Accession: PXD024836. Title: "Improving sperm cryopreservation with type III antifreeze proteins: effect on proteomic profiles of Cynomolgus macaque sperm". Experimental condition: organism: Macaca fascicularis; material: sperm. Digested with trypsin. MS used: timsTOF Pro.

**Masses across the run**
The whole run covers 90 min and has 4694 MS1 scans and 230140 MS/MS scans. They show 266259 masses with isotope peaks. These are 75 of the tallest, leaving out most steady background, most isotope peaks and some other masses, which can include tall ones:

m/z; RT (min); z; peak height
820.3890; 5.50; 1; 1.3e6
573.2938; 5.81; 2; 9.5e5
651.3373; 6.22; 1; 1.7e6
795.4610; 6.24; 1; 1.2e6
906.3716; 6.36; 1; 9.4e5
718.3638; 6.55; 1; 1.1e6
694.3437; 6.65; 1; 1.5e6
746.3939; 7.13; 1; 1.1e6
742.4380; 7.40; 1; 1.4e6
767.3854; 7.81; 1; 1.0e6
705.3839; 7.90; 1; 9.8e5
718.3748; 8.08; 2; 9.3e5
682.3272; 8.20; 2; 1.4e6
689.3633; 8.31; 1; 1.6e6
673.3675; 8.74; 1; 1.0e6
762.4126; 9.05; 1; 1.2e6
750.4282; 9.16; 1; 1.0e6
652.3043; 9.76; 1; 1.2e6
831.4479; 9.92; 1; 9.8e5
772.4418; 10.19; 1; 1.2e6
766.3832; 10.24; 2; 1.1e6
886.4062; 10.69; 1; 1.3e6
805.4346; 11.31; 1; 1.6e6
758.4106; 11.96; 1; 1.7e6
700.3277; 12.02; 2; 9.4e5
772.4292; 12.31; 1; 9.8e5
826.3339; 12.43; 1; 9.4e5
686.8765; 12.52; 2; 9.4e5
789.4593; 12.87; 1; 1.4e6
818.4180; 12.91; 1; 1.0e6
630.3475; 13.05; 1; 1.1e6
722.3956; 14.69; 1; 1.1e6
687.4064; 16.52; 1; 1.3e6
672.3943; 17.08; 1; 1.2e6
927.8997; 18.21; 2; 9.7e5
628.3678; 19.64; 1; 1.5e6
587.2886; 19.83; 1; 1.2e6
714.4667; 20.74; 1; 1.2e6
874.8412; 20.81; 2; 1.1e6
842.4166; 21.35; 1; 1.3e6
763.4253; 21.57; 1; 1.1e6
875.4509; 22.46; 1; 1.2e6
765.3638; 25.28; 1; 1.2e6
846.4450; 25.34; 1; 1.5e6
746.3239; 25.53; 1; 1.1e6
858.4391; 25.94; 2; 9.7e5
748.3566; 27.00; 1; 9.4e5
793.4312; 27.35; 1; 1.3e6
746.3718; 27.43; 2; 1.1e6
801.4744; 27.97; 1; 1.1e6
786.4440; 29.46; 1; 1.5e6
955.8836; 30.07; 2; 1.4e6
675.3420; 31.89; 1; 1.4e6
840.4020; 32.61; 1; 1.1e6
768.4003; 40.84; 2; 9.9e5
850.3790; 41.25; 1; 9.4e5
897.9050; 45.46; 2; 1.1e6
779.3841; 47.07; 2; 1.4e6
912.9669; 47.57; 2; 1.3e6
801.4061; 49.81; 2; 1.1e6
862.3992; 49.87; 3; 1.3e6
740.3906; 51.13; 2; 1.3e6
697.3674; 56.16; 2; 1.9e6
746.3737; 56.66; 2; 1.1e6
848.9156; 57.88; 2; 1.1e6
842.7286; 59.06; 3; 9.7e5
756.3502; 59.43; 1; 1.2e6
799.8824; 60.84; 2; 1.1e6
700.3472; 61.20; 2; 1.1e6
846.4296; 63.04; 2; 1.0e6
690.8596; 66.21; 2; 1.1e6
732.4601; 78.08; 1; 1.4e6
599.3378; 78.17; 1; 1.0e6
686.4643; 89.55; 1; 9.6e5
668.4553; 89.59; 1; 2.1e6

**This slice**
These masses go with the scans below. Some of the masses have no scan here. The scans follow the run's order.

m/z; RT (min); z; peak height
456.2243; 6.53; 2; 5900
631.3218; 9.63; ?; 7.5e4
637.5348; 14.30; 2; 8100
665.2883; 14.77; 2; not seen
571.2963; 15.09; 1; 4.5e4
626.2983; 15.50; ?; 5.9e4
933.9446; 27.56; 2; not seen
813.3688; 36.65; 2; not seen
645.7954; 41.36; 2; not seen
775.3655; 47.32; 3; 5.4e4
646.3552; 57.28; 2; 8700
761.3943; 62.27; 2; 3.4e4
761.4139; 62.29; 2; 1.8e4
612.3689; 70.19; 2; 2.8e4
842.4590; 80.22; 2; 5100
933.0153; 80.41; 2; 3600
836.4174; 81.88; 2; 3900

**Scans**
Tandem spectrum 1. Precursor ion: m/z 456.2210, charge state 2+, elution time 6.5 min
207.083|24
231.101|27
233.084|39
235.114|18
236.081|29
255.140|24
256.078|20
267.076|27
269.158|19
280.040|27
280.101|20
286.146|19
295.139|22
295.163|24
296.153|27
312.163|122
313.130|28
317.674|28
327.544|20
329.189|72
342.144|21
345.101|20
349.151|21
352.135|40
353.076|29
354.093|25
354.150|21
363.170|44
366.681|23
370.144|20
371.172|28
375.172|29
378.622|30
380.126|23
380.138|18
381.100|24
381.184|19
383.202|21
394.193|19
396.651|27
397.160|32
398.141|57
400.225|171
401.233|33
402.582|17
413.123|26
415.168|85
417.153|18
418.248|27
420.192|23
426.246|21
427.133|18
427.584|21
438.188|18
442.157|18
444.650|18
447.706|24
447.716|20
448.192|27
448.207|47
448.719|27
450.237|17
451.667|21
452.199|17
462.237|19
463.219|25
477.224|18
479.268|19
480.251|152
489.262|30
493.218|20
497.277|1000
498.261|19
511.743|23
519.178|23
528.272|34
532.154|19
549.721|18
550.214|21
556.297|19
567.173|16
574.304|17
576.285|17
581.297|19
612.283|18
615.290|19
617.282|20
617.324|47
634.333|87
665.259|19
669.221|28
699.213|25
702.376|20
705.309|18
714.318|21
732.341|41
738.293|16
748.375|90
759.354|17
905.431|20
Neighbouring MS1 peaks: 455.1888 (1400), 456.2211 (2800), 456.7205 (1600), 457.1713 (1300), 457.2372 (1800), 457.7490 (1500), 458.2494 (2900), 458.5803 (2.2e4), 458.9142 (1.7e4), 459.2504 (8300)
Ion assignments: 235.114 internal HP, 255.140 y2-NH3, 312.163 y3-NH3, 317.674 y6 2+, 329.189 y3, 363.170 internal HPAG, 383.202 y4-NH3, 397.160 b3-H2O, 398.141 b3-NH3, 400.225 y4, 415.168 b3, 420.192 internal NHPA, 447.706 p-NH3 2+, 480.251 y5-NH3, 497.277 y5, 634.333 y6, 748.375 y7
Sequence: YNHPAGPR, 0.99

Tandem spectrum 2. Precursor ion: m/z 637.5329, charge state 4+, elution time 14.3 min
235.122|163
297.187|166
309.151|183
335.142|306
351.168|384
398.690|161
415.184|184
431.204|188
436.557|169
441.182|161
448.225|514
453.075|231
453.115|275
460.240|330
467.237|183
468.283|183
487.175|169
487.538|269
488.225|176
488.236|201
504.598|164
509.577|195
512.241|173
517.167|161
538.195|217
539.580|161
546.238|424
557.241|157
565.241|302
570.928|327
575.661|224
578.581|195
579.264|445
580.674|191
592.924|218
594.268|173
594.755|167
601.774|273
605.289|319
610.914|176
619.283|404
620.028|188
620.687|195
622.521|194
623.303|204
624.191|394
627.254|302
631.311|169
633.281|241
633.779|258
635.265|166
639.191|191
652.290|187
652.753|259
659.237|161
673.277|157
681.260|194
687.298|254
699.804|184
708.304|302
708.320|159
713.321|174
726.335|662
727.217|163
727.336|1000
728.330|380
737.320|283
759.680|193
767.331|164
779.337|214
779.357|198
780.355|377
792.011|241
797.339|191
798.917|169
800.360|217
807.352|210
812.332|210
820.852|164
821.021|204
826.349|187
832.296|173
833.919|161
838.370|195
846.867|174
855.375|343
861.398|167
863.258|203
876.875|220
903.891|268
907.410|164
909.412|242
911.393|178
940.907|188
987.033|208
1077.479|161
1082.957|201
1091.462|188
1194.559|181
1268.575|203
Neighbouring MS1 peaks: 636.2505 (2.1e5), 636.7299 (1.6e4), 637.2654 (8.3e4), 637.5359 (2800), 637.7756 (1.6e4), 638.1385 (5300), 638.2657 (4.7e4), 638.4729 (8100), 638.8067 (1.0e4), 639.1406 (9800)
Ion assignments: 335.142 y2, 351.168 b4, 431.204 y3-NH3, 448.225 y3, 460.240 a5, 488.236 b5, 579.264 y4, 619.283 y9 2+, 633.281 p-NH3 4+, 687.298 y16 3+, 708.320 b7, 726.335 y5, 779.357 b8, 812.332 y12-NH3 2+, 820.852 y12 2+, 838.370 y6-NH3, 846.867 b15 2+, 855.375 y6, 907.410 b9, 911.393 b16 2+
Sequence: AAAHHYGAQC[Carbamidomethyl]DKPNK[Carbamyl]EFMLC[Carbamidomethyl]R, 0.40

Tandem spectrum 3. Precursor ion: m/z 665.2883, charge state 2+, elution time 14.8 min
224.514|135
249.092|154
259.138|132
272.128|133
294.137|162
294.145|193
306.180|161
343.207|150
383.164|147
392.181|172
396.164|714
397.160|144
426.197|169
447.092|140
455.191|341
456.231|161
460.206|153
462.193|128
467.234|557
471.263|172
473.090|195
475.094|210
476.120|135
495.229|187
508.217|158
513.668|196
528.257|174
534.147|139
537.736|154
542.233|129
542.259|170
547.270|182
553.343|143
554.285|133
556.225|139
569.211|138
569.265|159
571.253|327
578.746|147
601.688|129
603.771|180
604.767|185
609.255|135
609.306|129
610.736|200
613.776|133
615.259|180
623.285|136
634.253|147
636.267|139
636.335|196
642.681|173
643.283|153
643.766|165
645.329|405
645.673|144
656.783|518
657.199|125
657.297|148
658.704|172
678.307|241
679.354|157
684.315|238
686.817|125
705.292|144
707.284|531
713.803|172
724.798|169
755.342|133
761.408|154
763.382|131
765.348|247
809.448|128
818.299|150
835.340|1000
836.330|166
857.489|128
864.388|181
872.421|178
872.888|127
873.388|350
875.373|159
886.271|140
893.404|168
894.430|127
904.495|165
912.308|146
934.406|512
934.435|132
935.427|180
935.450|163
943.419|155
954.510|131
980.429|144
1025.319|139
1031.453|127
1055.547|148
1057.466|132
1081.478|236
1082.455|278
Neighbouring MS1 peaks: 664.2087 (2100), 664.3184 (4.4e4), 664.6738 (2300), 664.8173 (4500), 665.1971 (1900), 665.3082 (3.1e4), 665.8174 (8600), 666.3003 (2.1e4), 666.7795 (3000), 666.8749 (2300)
Ion assignments: 249.092 b2, 272.128 y2-H2O, 396.164 b3, 467.234 a4, 495.229 b4, 623.285 b5, 707.284 y5, 835.340 y6, 934.406 y7, 1081.478 y8
Sequence: [Gln->pyro-Glu]-QHFVQWC[Carbamidomethyl]ADR, 0.90

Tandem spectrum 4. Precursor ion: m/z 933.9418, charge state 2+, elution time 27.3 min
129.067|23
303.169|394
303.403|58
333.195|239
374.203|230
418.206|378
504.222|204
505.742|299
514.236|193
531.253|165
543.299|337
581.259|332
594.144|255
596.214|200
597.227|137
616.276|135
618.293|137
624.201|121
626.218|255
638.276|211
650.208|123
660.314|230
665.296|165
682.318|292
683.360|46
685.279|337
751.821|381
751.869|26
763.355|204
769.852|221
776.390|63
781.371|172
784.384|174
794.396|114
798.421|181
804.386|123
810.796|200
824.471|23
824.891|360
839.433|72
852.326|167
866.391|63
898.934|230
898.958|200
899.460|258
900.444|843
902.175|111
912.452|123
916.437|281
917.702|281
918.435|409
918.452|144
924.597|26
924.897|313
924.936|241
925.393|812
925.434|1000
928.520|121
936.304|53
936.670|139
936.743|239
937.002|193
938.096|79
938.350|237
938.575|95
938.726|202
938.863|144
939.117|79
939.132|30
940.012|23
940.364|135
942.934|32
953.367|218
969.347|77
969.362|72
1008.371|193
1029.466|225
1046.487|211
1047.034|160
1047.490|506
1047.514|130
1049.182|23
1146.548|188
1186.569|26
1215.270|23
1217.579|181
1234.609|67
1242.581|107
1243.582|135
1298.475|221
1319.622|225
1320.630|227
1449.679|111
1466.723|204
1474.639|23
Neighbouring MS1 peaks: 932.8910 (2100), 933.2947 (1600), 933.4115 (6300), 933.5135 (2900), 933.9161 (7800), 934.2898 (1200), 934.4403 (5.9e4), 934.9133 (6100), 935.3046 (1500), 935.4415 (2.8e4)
Ion assignments: 303.169 y2, 418.206 y3, 581.259 y4, 660.314 y11 2+, 665.296 y5-NH3, 682.318 y5, 763.355 y6-H2O, 781.371 y6, 824.891 y14 2+, 900.444 y7-H2O, 918.435 y7, 924.936 p-H2O 2+, 925.434 p-NH3 2+, 1029.466 y8-NH3, 1046.487 y8, 1319.622 y11, 1320.630 y11 M+1, 1449.679 b13
Sequence: AFLSESSVQHVTYDQR, 0.99

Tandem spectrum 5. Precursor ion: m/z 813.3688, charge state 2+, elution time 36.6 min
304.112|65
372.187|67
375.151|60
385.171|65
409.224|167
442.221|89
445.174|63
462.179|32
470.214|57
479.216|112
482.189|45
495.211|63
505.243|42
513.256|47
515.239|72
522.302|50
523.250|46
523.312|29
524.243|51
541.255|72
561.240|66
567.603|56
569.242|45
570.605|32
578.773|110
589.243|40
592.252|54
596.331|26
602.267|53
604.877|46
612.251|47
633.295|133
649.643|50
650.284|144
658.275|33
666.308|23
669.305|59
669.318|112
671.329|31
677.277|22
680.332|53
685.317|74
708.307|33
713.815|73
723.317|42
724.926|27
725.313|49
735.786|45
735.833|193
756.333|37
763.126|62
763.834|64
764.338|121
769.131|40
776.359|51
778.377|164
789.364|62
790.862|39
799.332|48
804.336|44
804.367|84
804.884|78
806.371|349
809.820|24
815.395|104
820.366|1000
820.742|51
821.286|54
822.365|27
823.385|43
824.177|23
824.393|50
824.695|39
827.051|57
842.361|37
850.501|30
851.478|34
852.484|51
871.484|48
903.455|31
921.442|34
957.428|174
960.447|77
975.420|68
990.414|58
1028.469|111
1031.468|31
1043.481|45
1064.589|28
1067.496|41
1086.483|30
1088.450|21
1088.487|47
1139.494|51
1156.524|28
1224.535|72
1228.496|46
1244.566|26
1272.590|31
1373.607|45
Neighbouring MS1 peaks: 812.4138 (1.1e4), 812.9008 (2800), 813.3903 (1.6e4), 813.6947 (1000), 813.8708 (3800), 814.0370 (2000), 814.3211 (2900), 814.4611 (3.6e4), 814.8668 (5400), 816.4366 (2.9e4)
Ion assignments: 385.171 internal PESA, 470.214 b5, 479.216 y8 2+, 523.250 b6-H2O, 541.255 b6, 569.242 y4, 578.773 y11 2+, 666.308 y5, 669.318 b8, 723.317 y6, 763.834 y15 2+, 778.377 a9, 804.367 p-H2O 2+, 806.371 b9, 820.366 y7, 957.428 y8, 960.447 b11, 1028.469 y9, 1139.494 y11-NH3, 1156.524 y11
Sequence: VGPESAGAHPGPAC[Carbamidomethyl]YR, 0.99

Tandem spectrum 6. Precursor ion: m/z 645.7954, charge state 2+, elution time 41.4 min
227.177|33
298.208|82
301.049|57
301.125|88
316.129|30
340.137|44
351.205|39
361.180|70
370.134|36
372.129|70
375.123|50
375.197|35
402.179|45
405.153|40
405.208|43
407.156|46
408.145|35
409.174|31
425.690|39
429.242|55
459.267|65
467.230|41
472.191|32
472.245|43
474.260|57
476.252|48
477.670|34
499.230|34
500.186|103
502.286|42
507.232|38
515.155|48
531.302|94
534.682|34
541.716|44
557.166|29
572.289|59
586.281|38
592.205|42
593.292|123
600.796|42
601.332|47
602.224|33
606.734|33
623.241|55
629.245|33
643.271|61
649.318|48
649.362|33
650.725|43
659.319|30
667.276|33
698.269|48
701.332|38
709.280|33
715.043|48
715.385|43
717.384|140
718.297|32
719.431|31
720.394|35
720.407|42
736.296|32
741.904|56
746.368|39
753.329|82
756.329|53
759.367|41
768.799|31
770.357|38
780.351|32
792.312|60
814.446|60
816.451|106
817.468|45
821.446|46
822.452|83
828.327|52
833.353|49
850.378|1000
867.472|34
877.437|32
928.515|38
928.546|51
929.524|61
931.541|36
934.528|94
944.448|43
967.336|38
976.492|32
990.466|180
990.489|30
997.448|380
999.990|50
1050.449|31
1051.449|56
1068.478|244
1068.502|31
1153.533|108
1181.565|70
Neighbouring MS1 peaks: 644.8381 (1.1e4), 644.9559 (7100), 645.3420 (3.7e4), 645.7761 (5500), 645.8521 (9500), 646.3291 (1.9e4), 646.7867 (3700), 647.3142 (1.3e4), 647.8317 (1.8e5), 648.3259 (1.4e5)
Ion assignments: 301.125 b2, 340.137 b3-H2O, 405.153 y3-NH3, 467.230 y8 2+, 649.318 y5, 756.329 b7, 759.367 y6-H2O, 990.489 y9, 1153.533 y10
Sequence: HYGGVQNLC[Carbamidomethyl]SR, 0.50

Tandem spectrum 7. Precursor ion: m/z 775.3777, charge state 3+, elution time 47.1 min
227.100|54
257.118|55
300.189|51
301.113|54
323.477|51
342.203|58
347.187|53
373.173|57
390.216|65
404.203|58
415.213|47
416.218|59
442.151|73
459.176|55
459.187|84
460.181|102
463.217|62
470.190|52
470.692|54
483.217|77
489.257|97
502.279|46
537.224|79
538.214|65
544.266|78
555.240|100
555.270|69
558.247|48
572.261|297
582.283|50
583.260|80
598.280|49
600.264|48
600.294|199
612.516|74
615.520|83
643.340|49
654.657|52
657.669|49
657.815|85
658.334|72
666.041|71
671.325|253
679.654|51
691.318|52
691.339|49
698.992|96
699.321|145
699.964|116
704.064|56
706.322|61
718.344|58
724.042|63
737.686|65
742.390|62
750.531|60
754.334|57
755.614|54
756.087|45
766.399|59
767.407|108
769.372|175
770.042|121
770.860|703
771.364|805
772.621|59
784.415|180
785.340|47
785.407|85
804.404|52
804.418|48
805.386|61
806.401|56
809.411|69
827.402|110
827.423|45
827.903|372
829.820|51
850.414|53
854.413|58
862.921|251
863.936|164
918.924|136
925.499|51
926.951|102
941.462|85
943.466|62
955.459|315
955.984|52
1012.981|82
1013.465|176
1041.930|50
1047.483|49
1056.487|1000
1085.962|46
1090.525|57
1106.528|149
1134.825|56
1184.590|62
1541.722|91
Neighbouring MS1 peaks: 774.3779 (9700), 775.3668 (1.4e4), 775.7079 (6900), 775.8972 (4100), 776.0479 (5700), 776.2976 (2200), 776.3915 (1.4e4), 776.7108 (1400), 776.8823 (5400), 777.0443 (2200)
Ion assignments: 300.189 b3, 301.113 internal DGQ, 347.187 y3, 415.213 b4, 582.283 b6-H2O, 583.260 b6-NH3, 600.264 internal PEMEI, 600.294 b6, 657.815 y11 2+, 671.325 b7, 691.318 y6, 737.686 y20 3+, 766.399 b8-H2O, 769.372 p-H2O 3+, 770.860 y13 2+, 771.364 y13 2+ M+1, 784.415 b8, 804.404 y7, 827.402 y14 2+, 854.413 y15-NH3 2+, 862.921 y15 2+, 926.951 y16 2+, 941.462 y8, 955.459 y17 2+, 1012.981 y18 2+, 1047.483 y19-H2O 2+, 1056.487 y19 2+
Sequence: LVSDGQALPEMEIHLQTDAEK, 0.99

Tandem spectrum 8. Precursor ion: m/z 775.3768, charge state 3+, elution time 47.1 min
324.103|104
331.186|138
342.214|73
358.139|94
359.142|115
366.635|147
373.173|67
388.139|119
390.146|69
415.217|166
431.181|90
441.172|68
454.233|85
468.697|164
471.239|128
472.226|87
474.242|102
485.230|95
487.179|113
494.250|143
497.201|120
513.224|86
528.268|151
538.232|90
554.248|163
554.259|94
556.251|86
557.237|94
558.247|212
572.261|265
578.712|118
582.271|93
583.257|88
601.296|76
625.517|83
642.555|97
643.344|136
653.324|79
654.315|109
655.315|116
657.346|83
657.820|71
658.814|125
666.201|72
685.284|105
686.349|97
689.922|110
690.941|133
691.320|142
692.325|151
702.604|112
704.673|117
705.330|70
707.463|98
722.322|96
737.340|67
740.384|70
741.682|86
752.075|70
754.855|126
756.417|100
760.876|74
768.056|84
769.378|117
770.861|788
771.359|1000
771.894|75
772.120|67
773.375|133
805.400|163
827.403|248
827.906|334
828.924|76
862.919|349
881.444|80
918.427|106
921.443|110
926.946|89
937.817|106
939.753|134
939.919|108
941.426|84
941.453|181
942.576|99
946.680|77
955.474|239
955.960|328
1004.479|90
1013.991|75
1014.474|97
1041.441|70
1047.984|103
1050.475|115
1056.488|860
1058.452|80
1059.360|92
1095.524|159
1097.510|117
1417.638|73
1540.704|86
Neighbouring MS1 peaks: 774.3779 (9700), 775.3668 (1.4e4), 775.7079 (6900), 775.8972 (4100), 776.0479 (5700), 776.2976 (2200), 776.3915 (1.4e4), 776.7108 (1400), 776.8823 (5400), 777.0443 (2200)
Same precursor as scan 7 and at about the same time. The peaks in common include scan 7's y8, y11 2+, y13 2+, y14 2+, y15 2+, y16 2+, y17 2+ and y19 2+.
Ion assignments: 358.139 internal PEM, 415.217 b4, 454.233 b5-H2O, 471.239 y8 2+, 487.179 internal PEME, 583.257 b6-NH3, 653.324 b7-H2O, 654.315 b7-NH3, 657.820 y11 2+, 691.320 y6, 722.322 y12 2+, 760.876 b14 2+, 769.378 p-H2O 3+, 770.861 y13 2+, 771.359 y13 2+ M+1, 827.403 y14 2+, 827.906 y14 2+ M+1, 862.919 y15 2+, 881.444 b16 2+, 918.427 y16-NH3 2+, 926.946 y16 2+, 941.453 y8, 955.474 y17 2+, 1004.479 y18-NH3 2+, 1047.984 y19-NH3 2+, 1056.488 y19 2+, 1097.510 y20-NH3 2+, 1540.704 y13
Sequence: LVSDGQALPEMEIHLQTDAEK, 0.99

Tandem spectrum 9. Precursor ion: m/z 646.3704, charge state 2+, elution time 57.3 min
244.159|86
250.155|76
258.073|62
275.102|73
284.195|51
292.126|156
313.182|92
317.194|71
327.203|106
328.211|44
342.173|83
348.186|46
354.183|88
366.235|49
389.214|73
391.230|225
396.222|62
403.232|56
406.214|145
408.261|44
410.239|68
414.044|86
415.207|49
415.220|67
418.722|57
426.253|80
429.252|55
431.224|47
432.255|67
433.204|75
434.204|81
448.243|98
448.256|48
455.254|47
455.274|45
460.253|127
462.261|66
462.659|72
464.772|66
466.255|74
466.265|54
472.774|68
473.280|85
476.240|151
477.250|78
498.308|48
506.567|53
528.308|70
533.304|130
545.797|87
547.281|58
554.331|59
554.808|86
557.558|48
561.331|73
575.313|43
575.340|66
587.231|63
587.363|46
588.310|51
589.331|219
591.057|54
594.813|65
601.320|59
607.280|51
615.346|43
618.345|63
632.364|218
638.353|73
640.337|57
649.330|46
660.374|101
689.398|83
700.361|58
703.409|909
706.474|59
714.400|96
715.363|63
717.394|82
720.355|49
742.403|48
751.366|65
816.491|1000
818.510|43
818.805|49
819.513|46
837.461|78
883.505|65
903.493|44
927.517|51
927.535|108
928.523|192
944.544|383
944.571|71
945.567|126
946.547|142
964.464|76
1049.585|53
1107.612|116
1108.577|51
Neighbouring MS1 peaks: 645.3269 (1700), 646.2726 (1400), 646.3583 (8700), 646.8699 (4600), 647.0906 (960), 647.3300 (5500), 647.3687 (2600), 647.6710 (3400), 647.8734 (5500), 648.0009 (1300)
Ion assignments: 244.159 y2, 284.195 internal LAV, 313.182 internal QLA, 348.186 b3, 389.214 internal VAAF, 391.230 y3, 462.261 y4, 472.774 y9 2+, 476.240 b4, 533.304 y5, 545.797 y10-NH3 2+, 589.331 b5, 615.346 y6-NH3, 632.364 y6, 660.374 b6, 703.409 y7, 742.403 b7-NH3, 816.491 y8, 883.505 b9-H2O, 927.535 y9-NH3, 944.544 y9, 1107.612 y10
Sequence: ALYQLAVAAFPK, 0.99

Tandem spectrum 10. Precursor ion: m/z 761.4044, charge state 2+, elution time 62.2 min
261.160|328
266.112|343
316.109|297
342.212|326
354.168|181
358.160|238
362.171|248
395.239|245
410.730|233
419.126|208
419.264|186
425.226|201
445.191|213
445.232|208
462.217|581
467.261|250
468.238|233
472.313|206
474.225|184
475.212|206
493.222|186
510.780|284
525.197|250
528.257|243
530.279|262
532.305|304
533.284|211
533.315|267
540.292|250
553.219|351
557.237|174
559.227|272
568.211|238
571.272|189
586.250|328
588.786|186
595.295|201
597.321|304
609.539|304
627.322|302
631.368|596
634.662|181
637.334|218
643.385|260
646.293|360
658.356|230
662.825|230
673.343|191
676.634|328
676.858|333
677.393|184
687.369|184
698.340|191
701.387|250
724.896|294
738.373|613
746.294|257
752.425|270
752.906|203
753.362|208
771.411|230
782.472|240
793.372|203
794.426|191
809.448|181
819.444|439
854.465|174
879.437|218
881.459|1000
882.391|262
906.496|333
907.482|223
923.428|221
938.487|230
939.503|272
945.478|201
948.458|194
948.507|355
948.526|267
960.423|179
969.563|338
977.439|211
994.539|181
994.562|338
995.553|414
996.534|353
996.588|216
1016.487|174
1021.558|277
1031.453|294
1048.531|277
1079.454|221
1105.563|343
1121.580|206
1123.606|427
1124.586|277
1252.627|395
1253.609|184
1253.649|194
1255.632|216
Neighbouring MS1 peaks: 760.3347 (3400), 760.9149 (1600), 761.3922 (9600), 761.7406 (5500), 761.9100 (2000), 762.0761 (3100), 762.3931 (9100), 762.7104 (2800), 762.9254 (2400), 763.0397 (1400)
Ion assignments: 528.257 b5, 532.305 y5, 631.368 y6, 752.906 p-NH3 2+, 794.426 y7, 881.459 y8, 994.562 y9, 1105.563 y10-H2O, 1123.606 y10, 1252.627 y11
Sequence: GLVEELSYVNSALK, 0.90

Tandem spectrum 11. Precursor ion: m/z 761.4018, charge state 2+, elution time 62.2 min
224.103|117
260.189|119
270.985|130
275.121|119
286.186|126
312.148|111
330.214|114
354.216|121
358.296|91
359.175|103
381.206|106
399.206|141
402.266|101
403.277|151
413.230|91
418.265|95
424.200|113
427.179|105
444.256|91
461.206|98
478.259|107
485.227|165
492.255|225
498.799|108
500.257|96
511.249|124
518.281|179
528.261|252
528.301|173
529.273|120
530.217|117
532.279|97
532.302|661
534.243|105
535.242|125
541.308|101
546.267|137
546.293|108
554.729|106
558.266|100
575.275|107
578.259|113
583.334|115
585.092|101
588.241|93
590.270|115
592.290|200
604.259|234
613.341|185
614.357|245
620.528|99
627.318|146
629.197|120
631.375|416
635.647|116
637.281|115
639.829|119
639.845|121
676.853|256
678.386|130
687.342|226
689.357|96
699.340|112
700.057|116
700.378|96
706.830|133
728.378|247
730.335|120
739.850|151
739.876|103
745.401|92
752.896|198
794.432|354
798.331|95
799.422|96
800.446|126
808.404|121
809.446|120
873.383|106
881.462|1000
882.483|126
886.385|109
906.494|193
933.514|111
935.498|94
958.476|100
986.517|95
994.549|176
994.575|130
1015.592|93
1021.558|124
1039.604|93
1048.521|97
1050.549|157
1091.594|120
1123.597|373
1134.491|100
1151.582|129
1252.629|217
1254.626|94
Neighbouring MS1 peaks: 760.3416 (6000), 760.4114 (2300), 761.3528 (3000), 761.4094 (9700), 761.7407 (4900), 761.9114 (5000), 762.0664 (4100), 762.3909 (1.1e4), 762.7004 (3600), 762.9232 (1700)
The same precursor as scan 10 and at about the same time. The peaks in common include that scan's b5, y5, y6, y7, y8, y9, y10 and y11.
Ion assignments: 381.206 b4-H2O, 418.265 y4, 528.261 b5, 532.302 y5, 614.357 y6-NH3, 631.375 y6, 700.378 a7, 728.378 b7, 752.896 p-NH3 2+, 794.432 y7, 881.462 y8, 994.549 y9, 1123.597 y10, 1252.629 y11
Sequence: GLVEELSYVNSALK, 0.99

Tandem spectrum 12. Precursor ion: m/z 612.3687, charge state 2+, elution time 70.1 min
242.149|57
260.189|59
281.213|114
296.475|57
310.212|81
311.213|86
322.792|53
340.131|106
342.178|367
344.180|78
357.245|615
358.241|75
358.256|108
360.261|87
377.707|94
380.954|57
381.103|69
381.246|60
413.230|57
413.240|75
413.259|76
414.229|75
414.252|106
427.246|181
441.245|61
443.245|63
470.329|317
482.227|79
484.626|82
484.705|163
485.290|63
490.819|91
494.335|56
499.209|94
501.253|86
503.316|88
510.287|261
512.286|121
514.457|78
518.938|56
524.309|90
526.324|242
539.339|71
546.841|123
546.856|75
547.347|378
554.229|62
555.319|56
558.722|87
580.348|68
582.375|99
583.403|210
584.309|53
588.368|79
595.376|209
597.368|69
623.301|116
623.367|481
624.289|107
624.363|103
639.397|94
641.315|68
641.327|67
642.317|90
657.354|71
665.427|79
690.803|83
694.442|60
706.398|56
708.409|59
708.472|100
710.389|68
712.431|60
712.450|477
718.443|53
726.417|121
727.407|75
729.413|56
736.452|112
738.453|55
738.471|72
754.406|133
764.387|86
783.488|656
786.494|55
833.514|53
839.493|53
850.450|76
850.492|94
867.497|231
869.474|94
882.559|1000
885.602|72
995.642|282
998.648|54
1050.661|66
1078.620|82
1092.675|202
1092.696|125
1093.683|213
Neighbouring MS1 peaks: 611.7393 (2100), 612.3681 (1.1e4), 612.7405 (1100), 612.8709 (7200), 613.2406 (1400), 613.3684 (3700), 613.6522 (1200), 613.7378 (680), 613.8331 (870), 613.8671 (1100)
Ion assignments: 260.189 y2, 342.178 b3, 357.245 y3, 381.246 internal PIVA, 441.245 b4, 470.329 y4, 510.287 internal PIVAE, 512.286 b5, 546.856 y10 2+, 583.403 y5, 623.367 internal PIVAEL, 641.327 b6, 694.442 y6-H2O, 712.450 y6, 726.417 a7, 754.406 b7, 783.488 y7, 839.493 a8, 867.497 b8, 882.559 y8, 995.642 y9, 1092.696 y10
Sequence: MPIVAELIPLK, 0.99

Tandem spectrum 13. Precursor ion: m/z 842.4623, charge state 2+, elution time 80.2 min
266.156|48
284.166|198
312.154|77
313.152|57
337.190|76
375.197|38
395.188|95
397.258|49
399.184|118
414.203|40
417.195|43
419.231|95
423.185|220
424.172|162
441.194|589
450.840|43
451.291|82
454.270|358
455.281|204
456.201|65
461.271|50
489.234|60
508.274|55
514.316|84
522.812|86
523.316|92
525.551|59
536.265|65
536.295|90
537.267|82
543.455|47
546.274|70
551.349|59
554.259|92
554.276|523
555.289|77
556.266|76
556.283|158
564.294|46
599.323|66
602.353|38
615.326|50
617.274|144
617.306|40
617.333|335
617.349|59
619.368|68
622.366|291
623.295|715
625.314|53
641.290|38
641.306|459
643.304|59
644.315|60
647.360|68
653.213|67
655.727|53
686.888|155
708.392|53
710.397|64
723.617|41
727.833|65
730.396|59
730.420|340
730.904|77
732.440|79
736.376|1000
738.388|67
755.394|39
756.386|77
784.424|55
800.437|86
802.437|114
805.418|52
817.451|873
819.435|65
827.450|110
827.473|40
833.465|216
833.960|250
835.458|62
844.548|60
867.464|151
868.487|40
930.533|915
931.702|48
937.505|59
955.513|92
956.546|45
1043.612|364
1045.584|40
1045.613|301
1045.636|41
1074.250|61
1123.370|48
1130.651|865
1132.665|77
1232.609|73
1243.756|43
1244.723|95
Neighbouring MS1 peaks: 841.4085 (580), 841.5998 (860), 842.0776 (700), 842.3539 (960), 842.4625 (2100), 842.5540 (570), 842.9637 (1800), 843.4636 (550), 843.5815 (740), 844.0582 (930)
Ion assignments: 266.156 y2-H2O, 284.166 y2, 312.154 b3, 397.258 y3, 417.195 internal SELS, 423.185 b4-H2O, 441.194 b4, 454.270 y4, 536.265 b5-H2O, 554.276 b5, 617.333 y5, 622.366 y11 2+, 623.295 b6-H2O, 641.306 b6, 686.888 y12 2+, 730.396 y13 2+, 730.420 y6, 736.376 b7-H2O, 817.451 y7, 833.465 p-H2O 2+, 833.960 p-NH3 2+, 867.464 b8, 930.533 y8, 1043.612 y9, 1130.651 y10
Sequence: [Glu->pyro-Glu]-ELSELSLLSLYGIHK, 0.75

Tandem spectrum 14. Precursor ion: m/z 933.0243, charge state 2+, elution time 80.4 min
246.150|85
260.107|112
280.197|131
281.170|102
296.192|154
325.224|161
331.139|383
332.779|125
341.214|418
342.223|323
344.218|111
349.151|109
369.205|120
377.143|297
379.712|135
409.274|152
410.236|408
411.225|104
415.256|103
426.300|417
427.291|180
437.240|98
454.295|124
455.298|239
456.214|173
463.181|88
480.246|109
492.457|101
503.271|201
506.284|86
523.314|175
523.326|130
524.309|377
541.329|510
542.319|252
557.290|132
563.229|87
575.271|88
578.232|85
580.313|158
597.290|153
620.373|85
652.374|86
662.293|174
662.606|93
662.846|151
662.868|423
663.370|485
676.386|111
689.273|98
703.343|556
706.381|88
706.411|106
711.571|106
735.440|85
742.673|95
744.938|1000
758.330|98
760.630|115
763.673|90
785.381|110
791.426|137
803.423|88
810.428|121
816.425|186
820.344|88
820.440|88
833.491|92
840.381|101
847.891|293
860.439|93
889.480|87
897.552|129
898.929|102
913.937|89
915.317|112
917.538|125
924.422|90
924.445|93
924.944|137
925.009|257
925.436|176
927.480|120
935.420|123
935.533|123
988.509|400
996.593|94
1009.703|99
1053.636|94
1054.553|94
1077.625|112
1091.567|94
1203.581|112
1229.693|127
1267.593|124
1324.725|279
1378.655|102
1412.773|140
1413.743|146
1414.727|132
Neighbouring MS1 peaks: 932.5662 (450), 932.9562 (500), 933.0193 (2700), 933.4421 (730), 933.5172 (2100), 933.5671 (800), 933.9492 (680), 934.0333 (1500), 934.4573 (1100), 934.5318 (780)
Ion assignments: 341.214 b3, 426.300 a4, 454.295 b4, 523.314 b5-H2O, 524.309 b5-NH3, 541.329 b5, 620.373 b6-H2O, 662.868 y11 2+, 663.370 y11 2+ M+1, 706.381 y12 2+, 735.440 b7, 1324.725 y11
Sequence: ILNISPPLNLNPVWFK, 0.40

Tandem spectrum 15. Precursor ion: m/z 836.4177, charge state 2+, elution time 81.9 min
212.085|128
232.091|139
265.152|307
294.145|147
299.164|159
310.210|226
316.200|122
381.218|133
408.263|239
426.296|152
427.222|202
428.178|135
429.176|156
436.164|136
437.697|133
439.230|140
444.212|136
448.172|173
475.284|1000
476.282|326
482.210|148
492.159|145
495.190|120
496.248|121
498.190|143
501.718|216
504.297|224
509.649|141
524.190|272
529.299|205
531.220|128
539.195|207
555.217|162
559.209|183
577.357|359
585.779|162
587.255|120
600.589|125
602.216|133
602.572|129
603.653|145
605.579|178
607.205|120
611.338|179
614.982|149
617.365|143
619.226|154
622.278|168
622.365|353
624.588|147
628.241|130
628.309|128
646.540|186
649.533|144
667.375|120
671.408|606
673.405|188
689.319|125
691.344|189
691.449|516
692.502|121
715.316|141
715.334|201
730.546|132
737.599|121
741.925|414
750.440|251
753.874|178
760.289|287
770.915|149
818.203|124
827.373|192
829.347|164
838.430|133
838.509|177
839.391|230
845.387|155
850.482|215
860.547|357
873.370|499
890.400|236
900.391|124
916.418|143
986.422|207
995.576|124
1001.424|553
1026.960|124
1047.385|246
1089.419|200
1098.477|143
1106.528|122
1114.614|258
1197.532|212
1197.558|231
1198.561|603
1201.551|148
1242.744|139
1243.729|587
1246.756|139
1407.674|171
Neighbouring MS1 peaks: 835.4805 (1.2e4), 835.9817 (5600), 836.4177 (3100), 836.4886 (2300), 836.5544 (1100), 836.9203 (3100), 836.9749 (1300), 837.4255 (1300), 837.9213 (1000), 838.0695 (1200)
Ion assignments: 265.152 y2, 428.178 b3, 475.284 y4, 531.220 a4, 559.209 b4, 628.241 b5-H2O, 671.408 y6, 760.289 b7, 873.370 b8, 1001.424 b9, 1098.477 b10, 1197.558 b11, 1407.674 b13
Sequence: TYYMSGGLQPVPIVF, 0.99

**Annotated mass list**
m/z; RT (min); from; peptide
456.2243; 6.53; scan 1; YNHPAGPR
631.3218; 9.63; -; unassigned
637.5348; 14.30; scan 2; AAAHHYGAQC[Carbamidomethyl]DKPNK[Carbamyl]EFMLC[Carbamidomethyl]R (only a guess)
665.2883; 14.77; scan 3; [Gln->pyro-Glu]-QHFVQWC[Carbamidomethyl]ADR
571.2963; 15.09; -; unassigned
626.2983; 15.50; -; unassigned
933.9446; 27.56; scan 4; AFLSESSVQHVTYDQR
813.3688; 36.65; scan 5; VGPESAGAHPGPAC[Carbamidomethyl]YR
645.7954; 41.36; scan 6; HYGGVQNLC[Carbamidomethyl]SR (uncertain)
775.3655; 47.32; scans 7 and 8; LVSDGQALPEMEIHLQTDAEK
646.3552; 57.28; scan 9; ALYQLAVAAFPK
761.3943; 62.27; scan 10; GLVEELSYVNSALK
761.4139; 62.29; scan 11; GLVEELSYVNSALK
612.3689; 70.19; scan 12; MPIVAELIPLK
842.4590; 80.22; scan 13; [Glu->pyro-Glu]-ELSELSLLSLYGIHK (uncertain)
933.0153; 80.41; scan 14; ILNISPPLNLNPVWFK (only a guess)
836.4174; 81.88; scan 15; TYYMSGGLQPVPIVF